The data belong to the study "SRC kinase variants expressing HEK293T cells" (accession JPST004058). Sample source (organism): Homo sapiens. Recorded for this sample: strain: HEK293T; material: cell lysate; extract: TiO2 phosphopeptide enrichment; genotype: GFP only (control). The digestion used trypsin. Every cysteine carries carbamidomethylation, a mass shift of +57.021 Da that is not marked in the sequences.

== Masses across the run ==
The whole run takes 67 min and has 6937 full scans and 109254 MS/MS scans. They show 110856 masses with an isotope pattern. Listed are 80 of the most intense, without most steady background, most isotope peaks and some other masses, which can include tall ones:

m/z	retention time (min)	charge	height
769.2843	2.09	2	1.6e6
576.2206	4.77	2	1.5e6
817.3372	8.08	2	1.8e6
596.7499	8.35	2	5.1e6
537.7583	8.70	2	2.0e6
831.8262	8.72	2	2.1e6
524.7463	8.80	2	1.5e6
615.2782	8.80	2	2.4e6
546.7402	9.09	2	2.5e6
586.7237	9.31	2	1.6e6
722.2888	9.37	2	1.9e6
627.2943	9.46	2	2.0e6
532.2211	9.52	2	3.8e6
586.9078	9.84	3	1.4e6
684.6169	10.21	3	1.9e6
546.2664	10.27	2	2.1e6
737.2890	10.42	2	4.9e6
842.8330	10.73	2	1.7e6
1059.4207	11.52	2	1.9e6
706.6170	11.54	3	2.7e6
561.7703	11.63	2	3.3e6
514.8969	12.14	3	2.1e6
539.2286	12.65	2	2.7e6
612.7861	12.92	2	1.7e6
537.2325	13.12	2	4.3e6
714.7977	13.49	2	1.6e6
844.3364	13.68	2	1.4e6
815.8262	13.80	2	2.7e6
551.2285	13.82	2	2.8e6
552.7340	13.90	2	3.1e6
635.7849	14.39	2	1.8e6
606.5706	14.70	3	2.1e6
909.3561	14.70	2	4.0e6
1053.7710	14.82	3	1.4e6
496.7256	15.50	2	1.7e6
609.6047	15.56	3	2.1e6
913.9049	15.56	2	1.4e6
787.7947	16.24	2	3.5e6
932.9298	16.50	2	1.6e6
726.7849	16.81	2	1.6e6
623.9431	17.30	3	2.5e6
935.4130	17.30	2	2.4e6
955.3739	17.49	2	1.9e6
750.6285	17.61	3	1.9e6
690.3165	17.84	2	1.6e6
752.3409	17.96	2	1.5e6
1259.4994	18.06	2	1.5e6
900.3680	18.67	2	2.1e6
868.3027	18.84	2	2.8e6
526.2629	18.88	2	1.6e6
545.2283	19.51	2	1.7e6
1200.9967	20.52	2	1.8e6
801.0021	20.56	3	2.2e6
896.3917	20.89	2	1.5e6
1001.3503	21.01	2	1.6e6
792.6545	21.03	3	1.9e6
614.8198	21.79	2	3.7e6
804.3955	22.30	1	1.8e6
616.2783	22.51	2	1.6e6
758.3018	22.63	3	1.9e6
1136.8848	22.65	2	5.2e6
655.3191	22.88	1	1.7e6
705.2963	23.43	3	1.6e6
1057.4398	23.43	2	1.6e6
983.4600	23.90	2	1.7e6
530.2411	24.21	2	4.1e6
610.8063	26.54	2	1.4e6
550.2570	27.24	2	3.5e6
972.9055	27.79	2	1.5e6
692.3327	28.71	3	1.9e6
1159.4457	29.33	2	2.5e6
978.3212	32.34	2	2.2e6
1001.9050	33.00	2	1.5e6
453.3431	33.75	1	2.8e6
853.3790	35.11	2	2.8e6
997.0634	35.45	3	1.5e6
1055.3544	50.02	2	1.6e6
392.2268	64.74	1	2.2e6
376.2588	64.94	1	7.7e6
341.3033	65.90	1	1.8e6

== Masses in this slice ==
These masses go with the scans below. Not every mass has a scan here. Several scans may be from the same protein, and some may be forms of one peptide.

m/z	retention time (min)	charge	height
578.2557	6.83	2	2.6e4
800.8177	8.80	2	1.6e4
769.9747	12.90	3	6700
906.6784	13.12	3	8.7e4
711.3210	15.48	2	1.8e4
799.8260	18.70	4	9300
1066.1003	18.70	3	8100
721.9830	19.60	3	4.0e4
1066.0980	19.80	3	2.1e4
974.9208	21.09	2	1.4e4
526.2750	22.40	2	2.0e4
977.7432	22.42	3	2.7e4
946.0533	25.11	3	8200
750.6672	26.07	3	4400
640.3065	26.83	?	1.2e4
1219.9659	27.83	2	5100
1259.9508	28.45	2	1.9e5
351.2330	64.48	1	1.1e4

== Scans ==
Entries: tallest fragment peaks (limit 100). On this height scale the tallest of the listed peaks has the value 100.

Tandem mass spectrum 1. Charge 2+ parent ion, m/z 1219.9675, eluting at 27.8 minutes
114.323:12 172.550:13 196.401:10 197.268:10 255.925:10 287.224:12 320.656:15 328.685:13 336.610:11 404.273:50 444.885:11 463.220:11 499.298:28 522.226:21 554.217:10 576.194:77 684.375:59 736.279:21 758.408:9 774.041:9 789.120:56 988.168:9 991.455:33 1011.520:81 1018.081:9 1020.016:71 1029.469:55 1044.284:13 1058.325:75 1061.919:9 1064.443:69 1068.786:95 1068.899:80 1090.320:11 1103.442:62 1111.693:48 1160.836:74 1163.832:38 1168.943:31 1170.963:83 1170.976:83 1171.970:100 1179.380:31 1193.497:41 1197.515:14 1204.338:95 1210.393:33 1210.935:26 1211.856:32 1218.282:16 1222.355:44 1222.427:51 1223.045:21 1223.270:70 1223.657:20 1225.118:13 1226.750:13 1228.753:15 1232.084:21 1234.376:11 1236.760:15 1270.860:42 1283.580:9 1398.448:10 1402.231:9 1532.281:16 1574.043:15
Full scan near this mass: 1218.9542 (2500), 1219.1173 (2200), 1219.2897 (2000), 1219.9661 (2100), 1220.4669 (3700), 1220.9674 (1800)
Candidate sequences:
* NESEDNKFS[+79.9663]DDSDDDFVQPR [low, 45%]
* NES[+79.9663]EDNKFSDDSDDDFVQPR [very low, 10%]
* NESEDNKFSDDS[+79.9663]DDDFVQPR [very low, 5%]
Peak assignments, assuming the first:
1170.976	parent-H3PO4^2
1193.497	y10
991.455	y8
499.298	y4

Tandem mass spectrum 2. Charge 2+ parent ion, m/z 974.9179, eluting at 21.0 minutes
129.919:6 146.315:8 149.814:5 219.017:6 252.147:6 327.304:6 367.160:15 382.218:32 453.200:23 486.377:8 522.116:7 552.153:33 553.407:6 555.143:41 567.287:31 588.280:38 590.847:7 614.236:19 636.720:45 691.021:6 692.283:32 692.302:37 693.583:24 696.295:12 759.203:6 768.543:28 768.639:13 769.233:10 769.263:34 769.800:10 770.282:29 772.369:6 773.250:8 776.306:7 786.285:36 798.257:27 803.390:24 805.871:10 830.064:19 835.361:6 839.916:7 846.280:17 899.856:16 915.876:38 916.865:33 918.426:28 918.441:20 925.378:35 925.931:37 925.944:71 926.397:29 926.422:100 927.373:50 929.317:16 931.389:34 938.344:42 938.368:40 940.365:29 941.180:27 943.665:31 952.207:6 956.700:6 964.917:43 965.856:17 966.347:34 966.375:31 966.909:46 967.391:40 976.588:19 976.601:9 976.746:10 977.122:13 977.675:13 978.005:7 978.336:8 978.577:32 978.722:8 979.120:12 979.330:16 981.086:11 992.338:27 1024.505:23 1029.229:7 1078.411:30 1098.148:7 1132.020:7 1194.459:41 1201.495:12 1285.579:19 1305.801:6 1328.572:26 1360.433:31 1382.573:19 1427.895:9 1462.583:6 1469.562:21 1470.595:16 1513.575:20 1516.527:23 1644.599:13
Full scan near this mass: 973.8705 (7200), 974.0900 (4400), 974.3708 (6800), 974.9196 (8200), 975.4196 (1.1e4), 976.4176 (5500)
Candidate sequences:
* [-17.0265]-QPTVASPAES[+79.9663]DEENRQK [medium, 75%]
* [-17.0265]-QPTVAS[+79.9663]PAESDEENRQK [very low, 10%]
Peak assignments, assuming the first:
925.931	parent-H3PO4^2
567.287	b6
918.426	y7
803.390	y6
1469.562	y12
1382.573	y11

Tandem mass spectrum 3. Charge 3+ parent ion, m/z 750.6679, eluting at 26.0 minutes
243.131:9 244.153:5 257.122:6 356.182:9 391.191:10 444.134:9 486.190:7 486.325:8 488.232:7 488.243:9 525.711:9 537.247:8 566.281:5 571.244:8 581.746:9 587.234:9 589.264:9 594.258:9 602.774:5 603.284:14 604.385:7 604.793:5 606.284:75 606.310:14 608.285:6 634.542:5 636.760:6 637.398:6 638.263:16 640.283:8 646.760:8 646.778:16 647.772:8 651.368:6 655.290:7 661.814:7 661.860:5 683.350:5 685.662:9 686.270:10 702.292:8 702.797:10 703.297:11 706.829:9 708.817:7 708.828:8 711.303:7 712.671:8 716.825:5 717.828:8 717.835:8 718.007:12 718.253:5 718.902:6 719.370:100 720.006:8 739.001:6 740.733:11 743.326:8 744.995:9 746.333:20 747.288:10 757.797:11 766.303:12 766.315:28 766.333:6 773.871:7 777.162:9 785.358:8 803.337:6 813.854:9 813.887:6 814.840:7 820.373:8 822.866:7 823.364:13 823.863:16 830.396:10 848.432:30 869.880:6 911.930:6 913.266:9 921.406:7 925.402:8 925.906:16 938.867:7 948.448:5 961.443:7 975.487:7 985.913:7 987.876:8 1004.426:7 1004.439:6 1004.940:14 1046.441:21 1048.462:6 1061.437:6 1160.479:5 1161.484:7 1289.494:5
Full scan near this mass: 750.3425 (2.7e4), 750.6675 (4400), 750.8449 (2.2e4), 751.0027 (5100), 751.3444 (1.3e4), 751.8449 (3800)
Candidate sequences:
* LESAIHS[+79.9663]PMNDQQISQESR [high, 98%]
Peak assignments:
719.370	y6
606.284	y5
766.315	b13^2
1046.441	b9
823.863	b14^2 13C2
638.263	b11^2
925.906	y15^2 13C
1004.940	y17^2 13C
823.364	b14^2 13C
718.007	parent-H3PO4^3
703.297	b12^2 13C2
757.797	b13-NH3^2
702.797	b12^2 13C
391.191	y3
830.396	y7-NH3
488.243	y8^2
744.995	parent-NH3^3
589.264	y5-NH3
813.854	b14-H2O^2
594.258	y10-NH3^2
243.131	b2
702.292	b12^2
925.402	y15^2
537.247	y9-NH3^2
921.406	b16-H2O^2
822.866	b14^2
985.913	b17-H2O^2
1161.484	b10 13C
975.487	y8
773.871	b14-H3PO4^2
1004.439	y17^2
257.122	internal-QQ
911.930	y16-H3PO4^2
716.825	y12^2
1160.479	b10
602.774	y10^2
948.448	b9-H3PO4

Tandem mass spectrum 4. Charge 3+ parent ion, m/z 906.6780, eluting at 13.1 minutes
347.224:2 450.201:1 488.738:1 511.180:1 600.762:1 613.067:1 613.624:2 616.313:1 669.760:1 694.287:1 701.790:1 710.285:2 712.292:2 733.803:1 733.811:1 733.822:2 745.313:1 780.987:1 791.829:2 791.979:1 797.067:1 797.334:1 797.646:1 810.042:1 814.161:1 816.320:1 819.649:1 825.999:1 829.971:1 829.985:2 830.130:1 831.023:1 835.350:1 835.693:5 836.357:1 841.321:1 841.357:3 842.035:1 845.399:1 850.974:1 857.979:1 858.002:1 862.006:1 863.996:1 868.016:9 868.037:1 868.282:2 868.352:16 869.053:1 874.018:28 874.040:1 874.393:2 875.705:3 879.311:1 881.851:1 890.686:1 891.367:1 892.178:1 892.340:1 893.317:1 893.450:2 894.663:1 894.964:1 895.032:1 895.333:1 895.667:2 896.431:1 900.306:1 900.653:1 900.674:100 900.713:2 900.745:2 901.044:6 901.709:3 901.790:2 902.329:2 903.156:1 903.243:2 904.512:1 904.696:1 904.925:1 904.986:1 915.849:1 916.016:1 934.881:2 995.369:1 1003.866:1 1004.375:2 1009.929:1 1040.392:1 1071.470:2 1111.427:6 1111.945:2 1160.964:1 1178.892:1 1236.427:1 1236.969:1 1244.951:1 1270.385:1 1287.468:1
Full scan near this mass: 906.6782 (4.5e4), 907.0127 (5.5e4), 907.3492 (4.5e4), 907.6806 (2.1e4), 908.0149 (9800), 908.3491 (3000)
Candidate sequences:
* ETS[+79.9663]VSKEDT[+79.9663]DHEEKAS[+79.9663]NEDVTK [very low, 20%]
* ET[+79.9663]SVSKEDT[+79.9663]DHEEKAS[+79.9663]NEDVTK [very low, 10%]
* ETS[+79.9663]VS[+79.9663]KEDTDHEEKAS[+79.9663]NEDVTK [very low, 10%]
* ET[+79.9663]SVS[+79.9663]KEDTDHEEKAS[+79.9663]NEDVTK [very low, 5%]
Peak assignments, assuming the first:
900.674	parent-H2O^3
874.018	parent-H3PO4^3
1111.427	y18^2
712.292	b6
1071.470	y9
347.224	y3
1004.375	y16^2 13C
511.180	internal-DHEE
1160.964	y19^2
600.762	y10^2
841.321	b7
1003.866	y16^2
733.811	y12^2
845.399	y8-H3PO4
879.311	b14-H2O^2
694.287	b6-H2O

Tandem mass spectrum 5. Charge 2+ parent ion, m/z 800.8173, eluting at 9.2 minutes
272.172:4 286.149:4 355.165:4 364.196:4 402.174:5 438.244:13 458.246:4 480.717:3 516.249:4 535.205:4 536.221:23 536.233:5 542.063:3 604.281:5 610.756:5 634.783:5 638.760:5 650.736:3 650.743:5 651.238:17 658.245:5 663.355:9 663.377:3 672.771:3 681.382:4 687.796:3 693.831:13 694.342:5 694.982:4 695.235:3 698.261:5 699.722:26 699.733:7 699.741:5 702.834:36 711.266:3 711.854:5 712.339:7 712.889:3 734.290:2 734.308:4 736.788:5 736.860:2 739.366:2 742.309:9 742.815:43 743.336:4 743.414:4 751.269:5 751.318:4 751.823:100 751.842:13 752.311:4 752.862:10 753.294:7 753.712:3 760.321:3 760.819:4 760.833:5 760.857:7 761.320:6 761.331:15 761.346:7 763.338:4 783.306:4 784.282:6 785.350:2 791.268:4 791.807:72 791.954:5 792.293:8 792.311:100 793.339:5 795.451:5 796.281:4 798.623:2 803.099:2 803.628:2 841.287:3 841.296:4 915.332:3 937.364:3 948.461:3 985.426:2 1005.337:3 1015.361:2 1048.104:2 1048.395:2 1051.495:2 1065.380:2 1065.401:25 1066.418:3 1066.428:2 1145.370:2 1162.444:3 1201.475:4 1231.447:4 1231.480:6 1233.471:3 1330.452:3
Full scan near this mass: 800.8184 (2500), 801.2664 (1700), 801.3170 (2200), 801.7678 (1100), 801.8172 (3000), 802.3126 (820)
Candidate sequences:
* ERDGQSS[+79.9663]PQPS[+79.9663]PR [medium, 80%]
* ERDGQS[+79.9663]SPQPS[+79.9663]PR [very low, 20%]
Peak assignments, assuming the first:
792.311	parent-H2O^2 13C
751.823	parent-H3PO4^2
791.807	parent-H2O^2
1065.401	b9
536.221	y4
761.331	y6
438.244	y4-H3PO4
742.309	b7-H3PO4
663.355	y6-H3PO4
792.293	parent-NH3^2
1231.480	b11-H3PO4
658.245	y11^2
286.149	b2
272.172	y2
743.336	y6-H2O
1162.444	b10
1015.361	y8

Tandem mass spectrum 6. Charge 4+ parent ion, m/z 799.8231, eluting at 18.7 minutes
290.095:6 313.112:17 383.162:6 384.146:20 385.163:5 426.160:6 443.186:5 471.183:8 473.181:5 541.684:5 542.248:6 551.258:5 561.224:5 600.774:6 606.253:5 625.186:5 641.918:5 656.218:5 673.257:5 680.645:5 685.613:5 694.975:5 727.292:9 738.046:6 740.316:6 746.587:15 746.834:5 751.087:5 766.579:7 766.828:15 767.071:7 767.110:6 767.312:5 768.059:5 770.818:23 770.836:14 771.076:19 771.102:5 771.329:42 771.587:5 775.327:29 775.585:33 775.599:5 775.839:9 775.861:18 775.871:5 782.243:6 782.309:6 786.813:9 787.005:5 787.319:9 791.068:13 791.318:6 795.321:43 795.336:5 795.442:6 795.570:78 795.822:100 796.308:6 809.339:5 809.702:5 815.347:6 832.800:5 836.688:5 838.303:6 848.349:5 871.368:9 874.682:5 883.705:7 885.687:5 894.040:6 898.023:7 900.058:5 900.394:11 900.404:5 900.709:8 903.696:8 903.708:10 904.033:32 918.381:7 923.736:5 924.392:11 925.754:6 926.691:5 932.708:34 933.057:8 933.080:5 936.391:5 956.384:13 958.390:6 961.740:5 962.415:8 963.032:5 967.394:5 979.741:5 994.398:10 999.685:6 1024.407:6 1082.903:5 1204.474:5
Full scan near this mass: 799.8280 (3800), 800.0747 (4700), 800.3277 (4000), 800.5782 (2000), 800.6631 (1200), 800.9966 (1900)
Candidate sequences:
* QSNASSDVEVEEKETSVS[+79.9663]KEDT[+79.9663]DHEEK [low, 45%]
* QSNASSDVEVEEKETS[+79.9663]VSKEDT[+79.9663]DHEEK [very low, 25%]
* QSNASSDVEVEEKET[+79.9663]SVSKEDT[+79.9663]DHEEK [very low, 15%]
Peak assignments, assuming the first:
795.822	parent-NH3^4 13C
795.570	parent-NH3^4
795.321	parent-H2O^4
771.329	b8-H2O
932.708	y23^3
775.585	parent-H3PO4^4 13C
775.327	parent-H3PO4^4
384.146	b4-NH3
313.112	b3-NH3
766.828	b14^2
956.384	y24^3
994.398	y25^3
727.292	y17^3
775.839	parent-H3PO4^4 13C2
471.183	b5-NH3
903.696	y22^3
918.381	b9
542.248	y4
383.162	b4-H2O
838.303	y6
740.316	y6-H3PO4
885.687	b23^3
848.349	y14-H3PO4^2
541.684	y8^2
832.800	y13^2
1204.474	y19^2
874.682	y21^3
787.005	b21^3

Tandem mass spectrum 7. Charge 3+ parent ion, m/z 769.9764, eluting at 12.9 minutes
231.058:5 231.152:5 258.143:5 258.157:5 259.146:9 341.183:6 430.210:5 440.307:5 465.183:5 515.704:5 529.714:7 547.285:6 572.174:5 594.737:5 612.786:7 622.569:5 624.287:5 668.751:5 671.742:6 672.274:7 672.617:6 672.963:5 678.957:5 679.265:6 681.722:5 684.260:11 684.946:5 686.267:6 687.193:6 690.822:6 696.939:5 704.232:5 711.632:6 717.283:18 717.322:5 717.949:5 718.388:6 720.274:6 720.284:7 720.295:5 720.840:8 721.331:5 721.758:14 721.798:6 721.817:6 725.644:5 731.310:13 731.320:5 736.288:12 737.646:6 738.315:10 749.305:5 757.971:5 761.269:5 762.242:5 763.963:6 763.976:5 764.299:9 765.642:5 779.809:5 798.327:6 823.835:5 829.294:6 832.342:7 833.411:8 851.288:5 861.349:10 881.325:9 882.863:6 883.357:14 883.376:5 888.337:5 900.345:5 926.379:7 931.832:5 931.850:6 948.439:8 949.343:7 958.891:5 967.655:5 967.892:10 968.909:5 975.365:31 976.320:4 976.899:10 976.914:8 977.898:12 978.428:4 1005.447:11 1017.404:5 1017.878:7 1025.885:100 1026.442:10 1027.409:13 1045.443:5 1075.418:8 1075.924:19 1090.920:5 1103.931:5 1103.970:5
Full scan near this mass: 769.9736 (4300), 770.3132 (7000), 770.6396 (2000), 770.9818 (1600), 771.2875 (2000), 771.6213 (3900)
Candidate sequences:
* TGVTSTSDS[+79.9663]EEEGDDQEGEKK [medium, 70%]
* TGVTSTS[+79.9663]DSEEEGDDQEGEKK [very low, 30%]
Peak assignments, assuming the first:
1025.885	y18^2
975.365	y17^2
1075.924	y19^2 13C
717.283	y19^3
731.310	y13-H3PO4^2
736.288	y20^3
684.260	y18^3
1005.447	y9
976.899	y18-H3PO4^2
1026.442	y19-H3PO4^2
764.299	parent-NH3^3
881.325	y15^2
1075.418	y19^2
948.439	y8
833.411	y7
926.379	y17-H3PO4^2
832.342	y15-H3PO4^2
882.863	y16-H3PO4^2
341.183	b4-H2O
829.294	y14-NH3^2
931.850	y16^2
763.963	parent-H2O^3
1103.931	y20^2
731.320	b8-H2O
258.143	b3

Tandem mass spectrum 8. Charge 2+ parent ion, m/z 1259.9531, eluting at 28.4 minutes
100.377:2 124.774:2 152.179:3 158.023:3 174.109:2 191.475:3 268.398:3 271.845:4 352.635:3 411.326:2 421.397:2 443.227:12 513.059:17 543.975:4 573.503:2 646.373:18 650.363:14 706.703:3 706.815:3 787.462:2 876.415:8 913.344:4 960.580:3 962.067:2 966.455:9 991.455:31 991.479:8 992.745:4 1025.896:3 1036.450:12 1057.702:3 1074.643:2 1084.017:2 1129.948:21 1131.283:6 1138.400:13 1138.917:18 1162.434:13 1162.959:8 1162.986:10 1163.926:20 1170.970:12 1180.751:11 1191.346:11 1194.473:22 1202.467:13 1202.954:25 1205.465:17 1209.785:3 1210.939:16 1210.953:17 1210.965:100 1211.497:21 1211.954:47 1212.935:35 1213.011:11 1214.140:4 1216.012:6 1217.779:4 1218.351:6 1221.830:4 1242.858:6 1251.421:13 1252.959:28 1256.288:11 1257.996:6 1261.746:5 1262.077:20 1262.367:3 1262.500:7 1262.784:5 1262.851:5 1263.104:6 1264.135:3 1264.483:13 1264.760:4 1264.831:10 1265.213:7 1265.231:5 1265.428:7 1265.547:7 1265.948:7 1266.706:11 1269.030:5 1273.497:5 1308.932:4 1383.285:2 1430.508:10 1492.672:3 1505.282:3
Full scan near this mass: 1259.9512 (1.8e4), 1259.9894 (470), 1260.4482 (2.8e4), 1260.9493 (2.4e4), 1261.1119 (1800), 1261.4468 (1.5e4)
Candidate sequences:
* NESEDNKFS[+79.9663]DDS[+79.9663]DDDFVQPR [low, 45%]
* NES[+79.9663]EDNKFSDDS[+79.9663]DDDFVQPR [very low, 10%]
* DRYGDRDSSSDSSSESDS[+79.9663]SDER [very low, 5%]
Peak assignments, assuming the first:
1210.965	parent-H3PO4^2
991.455	y8
1202.954	y19^2
646.373	y5
1138.400	y18^2
1251.421	parent-NH3^2
1430.508	b12-H3PO4
876.415	y7
1273.497	y10

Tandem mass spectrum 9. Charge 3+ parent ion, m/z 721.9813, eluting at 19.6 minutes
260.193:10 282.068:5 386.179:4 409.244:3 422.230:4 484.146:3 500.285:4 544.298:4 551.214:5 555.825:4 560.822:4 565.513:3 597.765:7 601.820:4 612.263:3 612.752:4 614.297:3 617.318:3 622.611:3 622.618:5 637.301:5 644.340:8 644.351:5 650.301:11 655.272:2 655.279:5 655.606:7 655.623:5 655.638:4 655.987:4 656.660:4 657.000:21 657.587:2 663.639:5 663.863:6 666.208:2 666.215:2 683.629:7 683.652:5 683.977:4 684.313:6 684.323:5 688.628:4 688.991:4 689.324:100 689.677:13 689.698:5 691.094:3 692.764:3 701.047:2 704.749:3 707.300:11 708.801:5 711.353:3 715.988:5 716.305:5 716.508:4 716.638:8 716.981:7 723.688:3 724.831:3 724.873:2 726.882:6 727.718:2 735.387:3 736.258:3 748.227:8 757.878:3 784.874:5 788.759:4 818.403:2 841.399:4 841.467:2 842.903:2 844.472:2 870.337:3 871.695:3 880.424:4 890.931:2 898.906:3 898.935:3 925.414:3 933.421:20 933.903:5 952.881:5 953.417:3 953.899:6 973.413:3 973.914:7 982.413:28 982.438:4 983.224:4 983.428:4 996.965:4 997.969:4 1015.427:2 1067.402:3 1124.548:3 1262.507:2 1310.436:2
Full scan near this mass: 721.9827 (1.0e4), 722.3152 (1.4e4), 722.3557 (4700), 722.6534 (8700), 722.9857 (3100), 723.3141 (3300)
Candidate sequences:
* TVS[+79.9663]DNS[+79.9663]LSNSRGEGKPDLK [low, 60%]
* TVS[+79.9663]DNSLSNS[+79.9663]RGEGKPDLK [very low, 20%]
* TVS[+79.9663]DNSLS[+79.9663]NSRGEGKPDLK [very low, 15%]
Peak assignments, assuming the first:
689.324	parent-H3PO4^3
982.413	y17^2
933.421	y17-H3PO4^2
260.193	y2
644.340	y12^2
716.638	parent-NH3^3 13C
973.914	y17-NH3^2
952.881	b17^2
716.305	parent-NH3^3
715.988	parent-H2O^3
655.279	y17^3
422.230	y8^2
841.399	y15^2
500.285	y9^2
735.387	y14-H3PO4^2
973.413	y17-H2O^2
612.263	b11-H3PO4^2
898.906	y16^2
1067.402	b10-H3PO4
666.215	b6-H3PO4

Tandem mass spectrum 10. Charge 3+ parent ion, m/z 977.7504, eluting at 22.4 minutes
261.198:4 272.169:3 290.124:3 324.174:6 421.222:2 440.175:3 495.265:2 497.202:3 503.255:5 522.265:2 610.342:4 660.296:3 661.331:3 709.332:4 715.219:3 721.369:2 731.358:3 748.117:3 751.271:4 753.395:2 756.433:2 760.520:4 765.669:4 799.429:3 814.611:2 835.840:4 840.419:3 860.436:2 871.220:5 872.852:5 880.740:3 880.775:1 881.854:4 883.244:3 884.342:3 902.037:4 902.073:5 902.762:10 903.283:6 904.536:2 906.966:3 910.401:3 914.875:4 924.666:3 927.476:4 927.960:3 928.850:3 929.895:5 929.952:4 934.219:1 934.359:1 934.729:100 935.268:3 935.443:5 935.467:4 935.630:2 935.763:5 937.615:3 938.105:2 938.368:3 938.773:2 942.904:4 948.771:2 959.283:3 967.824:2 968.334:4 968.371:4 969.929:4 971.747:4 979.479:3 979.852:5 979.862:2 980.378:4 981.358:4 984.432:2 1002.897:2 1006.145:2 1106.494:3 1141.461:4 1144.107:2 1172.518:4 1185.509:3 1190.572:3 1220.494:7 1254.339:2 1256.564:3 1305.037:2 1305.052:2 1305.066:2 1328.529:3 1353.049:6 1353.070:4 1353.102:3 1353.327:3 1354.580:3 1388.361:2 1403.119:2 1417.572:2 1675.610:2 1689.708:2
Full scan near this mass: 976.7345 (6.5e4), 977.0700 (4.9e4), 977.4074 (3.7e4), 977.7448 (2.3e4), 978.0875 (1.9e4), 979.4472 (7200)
Candidate sequences:
* GAPPPAASASAAAS[+79.9663]GGEDEEEASSPDSGHLK picked at isotope +1 [very low, 20%]
* GAPPPAASAS[+79.9663]AAASGGEDEEEASSPDSGHLK picked at isotope +1 [very low, 15%]
* GAPPPAASASAAASGGEDEEEAS[+79.9663]SPDSGHLK picked at isotope +1 [very low, 15%]
Peak assignments, assuming the first:
934.729	y29^3
1220.494	y25^2
1141.461	y23^2
1353.070	y28^2
971.747	parent-NH3^3
1256.564	y12
840.419	y8
860.436	b11-H2O
753.395	y7

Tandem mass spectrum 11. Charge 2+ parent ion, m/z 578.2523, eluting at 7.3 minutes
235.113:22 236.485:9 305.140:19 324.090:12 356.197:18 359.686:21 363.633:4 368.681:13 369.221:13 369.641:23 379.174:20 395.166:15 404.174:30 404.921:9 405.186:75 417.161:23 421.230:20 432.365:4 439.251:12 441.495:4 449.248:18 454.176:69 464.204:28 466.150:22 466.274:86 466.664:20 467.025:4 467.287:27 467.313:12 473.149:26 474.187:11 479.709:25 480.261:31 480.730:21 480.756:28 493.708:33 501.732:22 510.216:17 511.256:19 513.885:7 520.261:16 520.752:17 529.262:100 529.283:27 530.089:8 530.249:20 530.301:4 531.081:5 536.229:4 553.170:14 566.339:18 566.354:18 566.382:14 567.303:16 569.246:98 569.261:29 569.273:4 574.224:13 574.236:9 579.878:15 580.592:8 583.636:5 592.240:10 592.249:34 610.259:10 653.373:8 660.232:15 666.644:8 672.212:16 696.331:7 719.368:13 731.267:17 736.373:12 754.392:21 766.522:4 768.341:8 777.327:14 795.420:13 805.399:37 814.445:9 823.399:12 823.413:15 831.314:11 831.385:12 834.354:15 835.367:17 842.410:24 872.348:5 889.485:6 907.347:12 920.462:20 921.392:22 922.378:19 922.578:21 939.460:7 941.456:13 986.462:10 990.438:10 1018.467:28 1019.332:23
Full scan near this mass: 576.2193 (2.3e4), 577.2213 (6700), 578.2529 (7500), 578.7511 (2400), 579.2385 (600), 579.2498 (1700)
Candidate sequences:
* HPSGGSS[+79.9663]PPPR [medium, 80%]
* HPSGGS[+79.9663]SPPPR [very low, 10%]
* HPS[+79.9663]GGSSPPPR [very low, 5%]
Peak assignments, assuming the first:
529.262	parent-H3PO4^2
569.246	parent-H2O^2
466.274	y4
592.249	b7-H3PO4
921.392	y9
920.462	y10-H3PO4
379.174	b4
449.248	y4-NH3
672.212	b7-H2O
834.354	y8
553.170	internal-PSGGSS[+79.9663]
777.327	y7
369.221	y3
736.373	y8-H3PO4
823.399	y9-H3PO4

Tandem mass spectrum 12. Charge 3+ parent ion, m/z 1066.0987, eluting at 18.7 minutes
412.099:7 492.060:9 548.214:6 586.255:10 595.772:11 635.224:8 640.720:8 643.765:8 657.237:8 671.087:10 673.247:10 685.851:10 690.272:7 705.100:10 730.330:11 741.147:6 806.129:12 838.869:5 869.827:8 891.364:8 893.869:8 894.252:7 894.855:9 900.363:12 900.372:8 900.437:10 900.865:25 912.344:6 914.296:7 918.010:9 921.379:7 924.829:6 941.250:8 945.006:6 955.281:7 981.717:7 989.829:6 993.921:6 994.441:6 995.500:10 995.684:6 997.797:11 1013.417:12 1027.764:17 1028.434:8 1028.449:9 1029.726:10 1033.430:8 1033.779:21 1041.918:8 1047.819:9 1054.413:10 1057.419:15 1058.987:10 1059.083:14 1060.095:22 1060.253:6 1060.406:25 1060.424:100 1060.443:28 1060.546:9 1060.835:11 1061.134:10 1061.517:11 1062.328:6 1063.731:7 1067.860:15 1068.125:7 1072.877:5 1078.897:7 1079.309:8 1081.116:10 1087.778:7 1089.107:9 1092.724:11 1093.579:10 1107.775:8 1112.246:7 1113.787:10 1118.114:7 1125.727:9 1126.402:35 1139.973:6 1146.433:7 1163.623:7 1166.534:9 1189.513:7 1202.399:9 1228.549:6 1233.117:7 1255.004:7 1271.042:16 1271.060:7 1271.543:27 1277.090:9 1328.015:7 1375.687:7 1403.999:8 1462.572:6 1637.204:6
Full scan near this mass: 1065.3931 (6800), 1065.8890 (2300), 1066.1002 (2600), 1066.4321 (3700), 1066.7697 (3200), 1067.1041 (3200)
Candidate sequences:
* QSNASSDVEVEEKETS[+79.9663]VS[+79.9663]KEDTDHEEK [very low, 20%]
* QSNASSDVEVEEKETS[+79.9663]VSKEDT[+79.9663]DHEEK [very low, 10%]
* QSNASSDVEVEEKETSVS[+79.9663]KEDT[+79.9663]DHEEK [very low, 10%]
* QSNASSDVEVEEKET[+79.9663]SVS[+79.9663]KEDTDHEEK [very low, 5%]
Peak assignments, assuming the first:
1060.424	parent-NH3^3
900.865	b16^2
1060.095	parent-H2O^3
673.247	b7-NH3
1033.430	parent-H3PO4^3
900.372	b9-H2O
690.272	b7
1328.015	b23^2
1139.973	y18^2

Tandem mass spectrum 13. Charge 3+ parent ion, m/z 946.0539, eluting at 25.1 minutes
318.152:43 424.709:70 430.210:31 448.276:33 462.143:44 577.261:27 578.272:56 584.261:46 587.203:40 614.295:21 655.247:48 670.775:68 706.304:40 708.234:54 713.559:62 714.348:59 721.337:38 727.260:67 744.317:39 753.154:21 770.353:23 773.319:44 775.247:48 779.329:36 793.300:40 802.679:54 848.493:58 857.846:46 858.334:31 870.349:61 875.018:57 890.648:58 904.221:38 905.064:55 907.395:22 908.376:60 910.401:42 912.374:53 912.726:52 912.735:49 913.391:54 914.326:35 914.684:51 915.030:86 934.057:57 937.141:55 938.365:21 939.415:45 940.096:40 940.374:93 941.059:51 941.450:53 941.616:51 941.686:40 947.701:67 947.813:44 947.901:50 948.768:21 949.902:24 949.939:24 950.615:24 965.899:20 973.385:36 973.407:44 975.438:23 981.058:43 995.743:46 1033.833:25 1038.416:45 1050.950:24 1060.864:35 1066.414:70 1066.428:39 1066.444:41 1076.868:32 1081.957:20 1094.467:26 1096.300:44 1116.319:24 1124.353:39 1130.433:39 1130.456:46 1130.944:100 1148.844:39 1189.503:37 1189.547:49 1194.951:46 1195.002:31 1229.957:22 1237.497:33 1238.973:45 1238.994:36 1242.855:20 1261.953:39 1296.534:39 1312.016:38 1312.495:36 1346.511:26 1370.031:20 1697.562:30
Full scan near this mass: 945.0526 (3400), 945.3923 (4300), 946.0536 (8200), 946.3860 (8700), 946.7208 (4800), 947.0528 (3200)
Candidate sequences:
* VNFSEEGETEEDDQDS[+79.9663]SHSSVTTVK [very low, 30%]
* VNFSEEGETEEDDQDSS[+79.9663]HSSVTTVK [very low, 25%]
* VNFSEEGETEEDDQDSSHS[+79.9663]SVTTVK [very low, 20%]
* VNFSEEGETEEDDQDSSHSS[+79.9663]VTTVK [very low, 15%]
Peak assignments, assuming the first:
1130.944	y20^2 13C
940.374	parent-NH3^3
913.391	parent-H3PO4^3
857.846	y15^2
1194.951	b21^2
706.304	b6
1296.534	b24-H3PO4^2
1130.433	y20^2
1312.016	y23^2
1189.503	y22-H3PO4^2
448.276	y4
430.210	b4-H2O
577.261	b5
1229.957	y22-NH3^2

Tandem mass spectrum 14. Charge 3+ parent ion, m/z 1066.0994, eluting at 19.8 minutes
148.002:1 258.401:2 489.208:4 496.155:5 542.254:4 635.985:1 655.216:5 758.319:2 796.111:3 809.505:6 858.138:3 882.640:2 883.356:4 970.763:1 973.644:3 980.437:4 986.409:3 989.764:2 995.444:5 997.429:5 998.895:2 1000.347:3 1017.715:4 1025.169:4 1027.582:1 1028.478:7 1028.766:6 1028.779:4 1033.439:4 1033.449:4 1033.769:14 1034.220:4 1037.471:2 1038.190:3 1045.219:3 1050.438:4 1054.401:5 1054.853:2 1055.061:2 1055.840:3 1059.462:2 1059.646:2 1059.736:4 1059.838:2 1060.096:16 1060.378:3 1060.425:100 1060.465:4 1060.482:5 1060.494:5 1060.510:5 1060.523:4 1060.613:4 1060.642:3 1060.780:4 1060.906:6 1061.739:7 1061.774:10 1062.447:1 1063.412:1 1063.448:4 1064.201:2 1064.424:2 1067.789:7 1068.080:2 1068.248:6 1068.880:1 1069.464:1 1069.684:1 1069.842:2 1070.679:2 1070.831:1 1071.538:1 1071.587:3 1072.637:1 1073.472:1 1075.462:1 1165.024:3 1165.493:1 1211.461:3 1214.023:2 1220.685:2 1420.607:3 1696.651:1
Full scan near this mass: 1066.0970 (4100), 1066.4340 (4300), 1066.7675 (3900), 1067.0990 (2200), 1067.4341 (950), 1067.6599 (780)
Candidate sequences:
* QS[+79.9663]NASSDVEVEEKETSVS[+79.9663]KEDTDHEEK [very low, 20%]
* QS[+79.9663]NASSDVEVEEKETS[+79.9663]VSKEDTDHEEK [very low, 10%]
* QSNAS[+79.9663]SDVEVEEKETSVS[+79.9663]KEDTDHEEK [very low, 5%]
Peak assignments, assuming the first:
1060.425	parent-NH3^3
1060.096	parent-H2O^3
655.216	b6
542.254	y4
1033.439	parent-H3PO4^3
1050.438	y17^2
1165.024	y20-H3PO4^2
1211.461	b21-NH3^2
758.319	y6
1214.023	y20^2
1696.651	b15-NH3

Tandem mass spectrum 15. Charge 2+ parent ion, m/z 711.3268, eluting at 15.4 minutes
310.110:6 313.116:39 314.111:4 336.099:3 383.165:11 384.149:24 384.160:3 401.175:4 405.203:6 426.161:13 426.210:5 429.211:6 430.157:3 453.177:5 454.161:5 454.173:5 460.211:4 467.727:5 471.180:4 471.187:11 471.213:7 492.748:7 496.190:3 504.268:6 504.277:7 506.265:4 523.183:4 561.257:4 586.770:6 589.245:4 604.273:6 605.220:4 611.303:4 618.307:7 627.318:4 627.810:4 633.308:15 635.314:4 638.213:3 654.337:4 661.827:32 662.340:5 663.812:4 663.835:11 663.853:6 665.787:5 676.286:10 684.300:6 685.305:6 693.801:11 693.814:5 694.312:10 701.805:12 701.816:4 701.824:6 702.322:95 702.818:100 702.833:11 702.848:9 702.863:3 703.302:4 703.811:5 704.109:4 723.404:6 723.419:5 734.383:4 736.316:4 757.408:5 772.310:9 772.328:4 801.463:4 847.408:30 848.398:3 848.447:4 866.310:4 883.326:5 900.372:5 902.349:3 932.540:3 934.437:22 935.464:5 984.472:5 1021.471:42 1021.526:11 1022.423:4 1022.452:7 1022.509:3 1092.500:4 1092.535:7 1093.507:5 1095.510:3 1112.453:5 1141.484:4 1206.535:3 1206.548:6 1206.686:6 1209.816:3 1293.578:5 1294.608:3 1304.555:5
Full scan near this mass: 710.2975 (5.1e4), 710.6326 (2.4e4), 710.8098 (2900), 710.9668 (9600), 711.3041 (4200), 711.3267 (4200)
Candidate sequences:
* QSNASSDVEVEEK [high, 99%]
Peak assignments:
702.818	parent-NH3^2
702.322	parent-H2O^2
1021.471	y9
313.116	b3-NH3
847.408	y7
384.149	b4-NH3
934.437	y8
633.308	y5
383.165	b4-H2O
772.310	b8-NH3
405.203	y3
504.268	y4
1206.548	y11
1293.578	y12
467.727	y8^2
900.372	b9-H2O
1093.507	y10 13C
1092.500	y10
401.175	b4
471.180	b5-NH3

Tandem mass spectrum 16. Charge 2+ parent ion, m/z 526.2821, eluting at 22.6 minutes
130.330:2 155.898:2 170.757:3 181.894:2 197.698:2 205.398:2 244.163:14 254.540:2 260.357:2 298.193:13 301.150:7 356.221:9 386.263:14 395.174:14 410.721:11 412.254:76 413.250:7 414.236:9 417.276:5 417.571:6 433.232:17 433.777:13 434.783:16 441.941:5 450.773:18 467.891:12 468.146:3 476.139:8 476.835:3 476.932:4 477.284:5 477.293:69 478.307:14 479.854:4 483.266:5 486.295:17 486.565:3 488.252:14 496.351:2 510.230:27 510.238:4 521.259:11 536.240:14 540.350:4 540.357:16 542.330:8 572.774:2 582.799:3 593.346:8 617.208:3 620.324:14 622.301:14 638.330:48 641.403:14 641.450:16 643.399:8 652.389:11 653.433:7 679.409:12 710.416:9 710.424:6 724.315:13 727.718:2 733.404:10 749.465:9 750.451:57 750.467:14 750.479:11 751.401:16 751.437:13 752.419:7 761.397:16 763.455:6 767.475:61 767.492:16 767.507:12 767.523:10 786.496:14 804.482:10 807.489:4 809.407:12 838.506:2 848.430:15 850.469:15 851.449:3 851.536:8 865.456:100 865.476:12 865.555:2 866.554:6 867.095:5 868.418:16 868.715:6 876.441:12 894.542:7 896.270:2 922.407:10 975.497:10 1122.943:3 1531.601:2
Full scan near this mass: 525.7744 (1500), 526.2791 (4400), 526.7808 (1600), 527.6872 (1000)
Candidate sequences:
* SVNLKVS[+79.9663]PK [high, 99%]
Peak assignments:
865.456	y7
412.254	y4-H3PO4
477.293	parent-H3PO4^2
767.475	y7-H3PO4
638.330	y5
510.230	y4
433.232	y7^2
751.401	y6
848.430	y7-NH3
244.163	y2
620.324	y5-H2O
641.403	b6
433.777	y8-H3PO4^2
733.404	y6-H2O
414.236	b4
710.416	b7-H3PO4
542.330	b5
301.150	b3
653.433	y6-H3PO4
866.554	y8-H3PO4
540.350	y5-H3PO4

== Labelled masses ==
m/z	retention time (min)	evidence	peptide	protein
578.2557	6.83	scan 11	HPSGGSS[+79.9663]PPPR (site uncertain)	PLEKHA7
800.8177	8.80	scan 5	ERDGQSS[+79.9663]PQPS[+79.9663]PR (site uncertain)	CARMIL1
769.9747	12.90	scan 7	TGVTSTSDS[+79.9663]EEEGDDQEGEKK (site uncertain)	PSIP1
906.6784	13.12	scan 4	ETS[+79.9663]VSKEDT[+79.9663]DHEEKAS[+79.9663]NEDVTK (only a guess)	PSIP1, if the peptide is right
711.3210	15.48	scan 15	QSNASSDVEVEEK	PSIP1
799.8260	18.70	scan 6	QSNASSDVEVEEKETSVS[+79.9663]KEDT[+79.9663]DHEEK (site uncertain)	PSIP1
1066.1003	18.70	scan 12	QSNASSDVEVEEKETS[+79.9663]VS[+79.9663]KEDTDHEEK (only a guess)	PSIP1, if the peptide is right
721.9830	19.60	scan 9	TVS[+79.9663]DNS[+79.9663]LSNSRGEGKPDLK (site uncertain)	FNBP1
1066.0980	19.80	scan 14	QS[+79.9663]NASSDVEVEEKETSVS[+79.9663]KEDTDHEEK (only a guess)	PSIP1, if the peptide is right
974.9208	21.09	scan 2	[-17.0265]-QPTVASPAES[+79.9663]DEENRQK (site uncertain)	SATB1
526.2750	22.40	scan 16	SVNLKVS[+79.9663]PK	PSIP1
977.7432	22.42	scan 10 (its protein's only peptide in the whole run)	GAPPPAASASAAAS[+79.9663]GGEDEEEASSPDSGHLK picked at isotope +1 (only a guess)	ZNF367, if the peptide is right (rests on one peptide)
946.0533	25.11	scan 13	VNFSEEGETEEDDQDS[+79.9663]SHSSVTTVK (site uncertain)	TOR1AIP1
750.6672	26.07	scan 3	LESAIHS[+79.9663]PMNDQQISQESR	RESF1
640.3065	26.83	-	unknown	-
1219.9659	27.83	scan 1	NESEDNKFS[+79.9663]DDSDDDFVQPR (only a guess)	TRIM24, if the peptide is right
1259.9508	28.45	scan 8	NESEDNKFS[+79.9663]DDS[+79.9663]DDDFVQPR (only a guess)	TRIM24, if the peptide is right
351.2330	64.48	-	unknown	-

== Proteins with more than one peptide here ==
- Scans 6, 7, 15 and 16: 4 peptides of PC4 and SFRS1-interacting protein (PSIP1, O75475). These scans cover residues 101-127, 171-179 and 267-287 of its 530 residues. Scans 4, 12 and 14 may belong here too.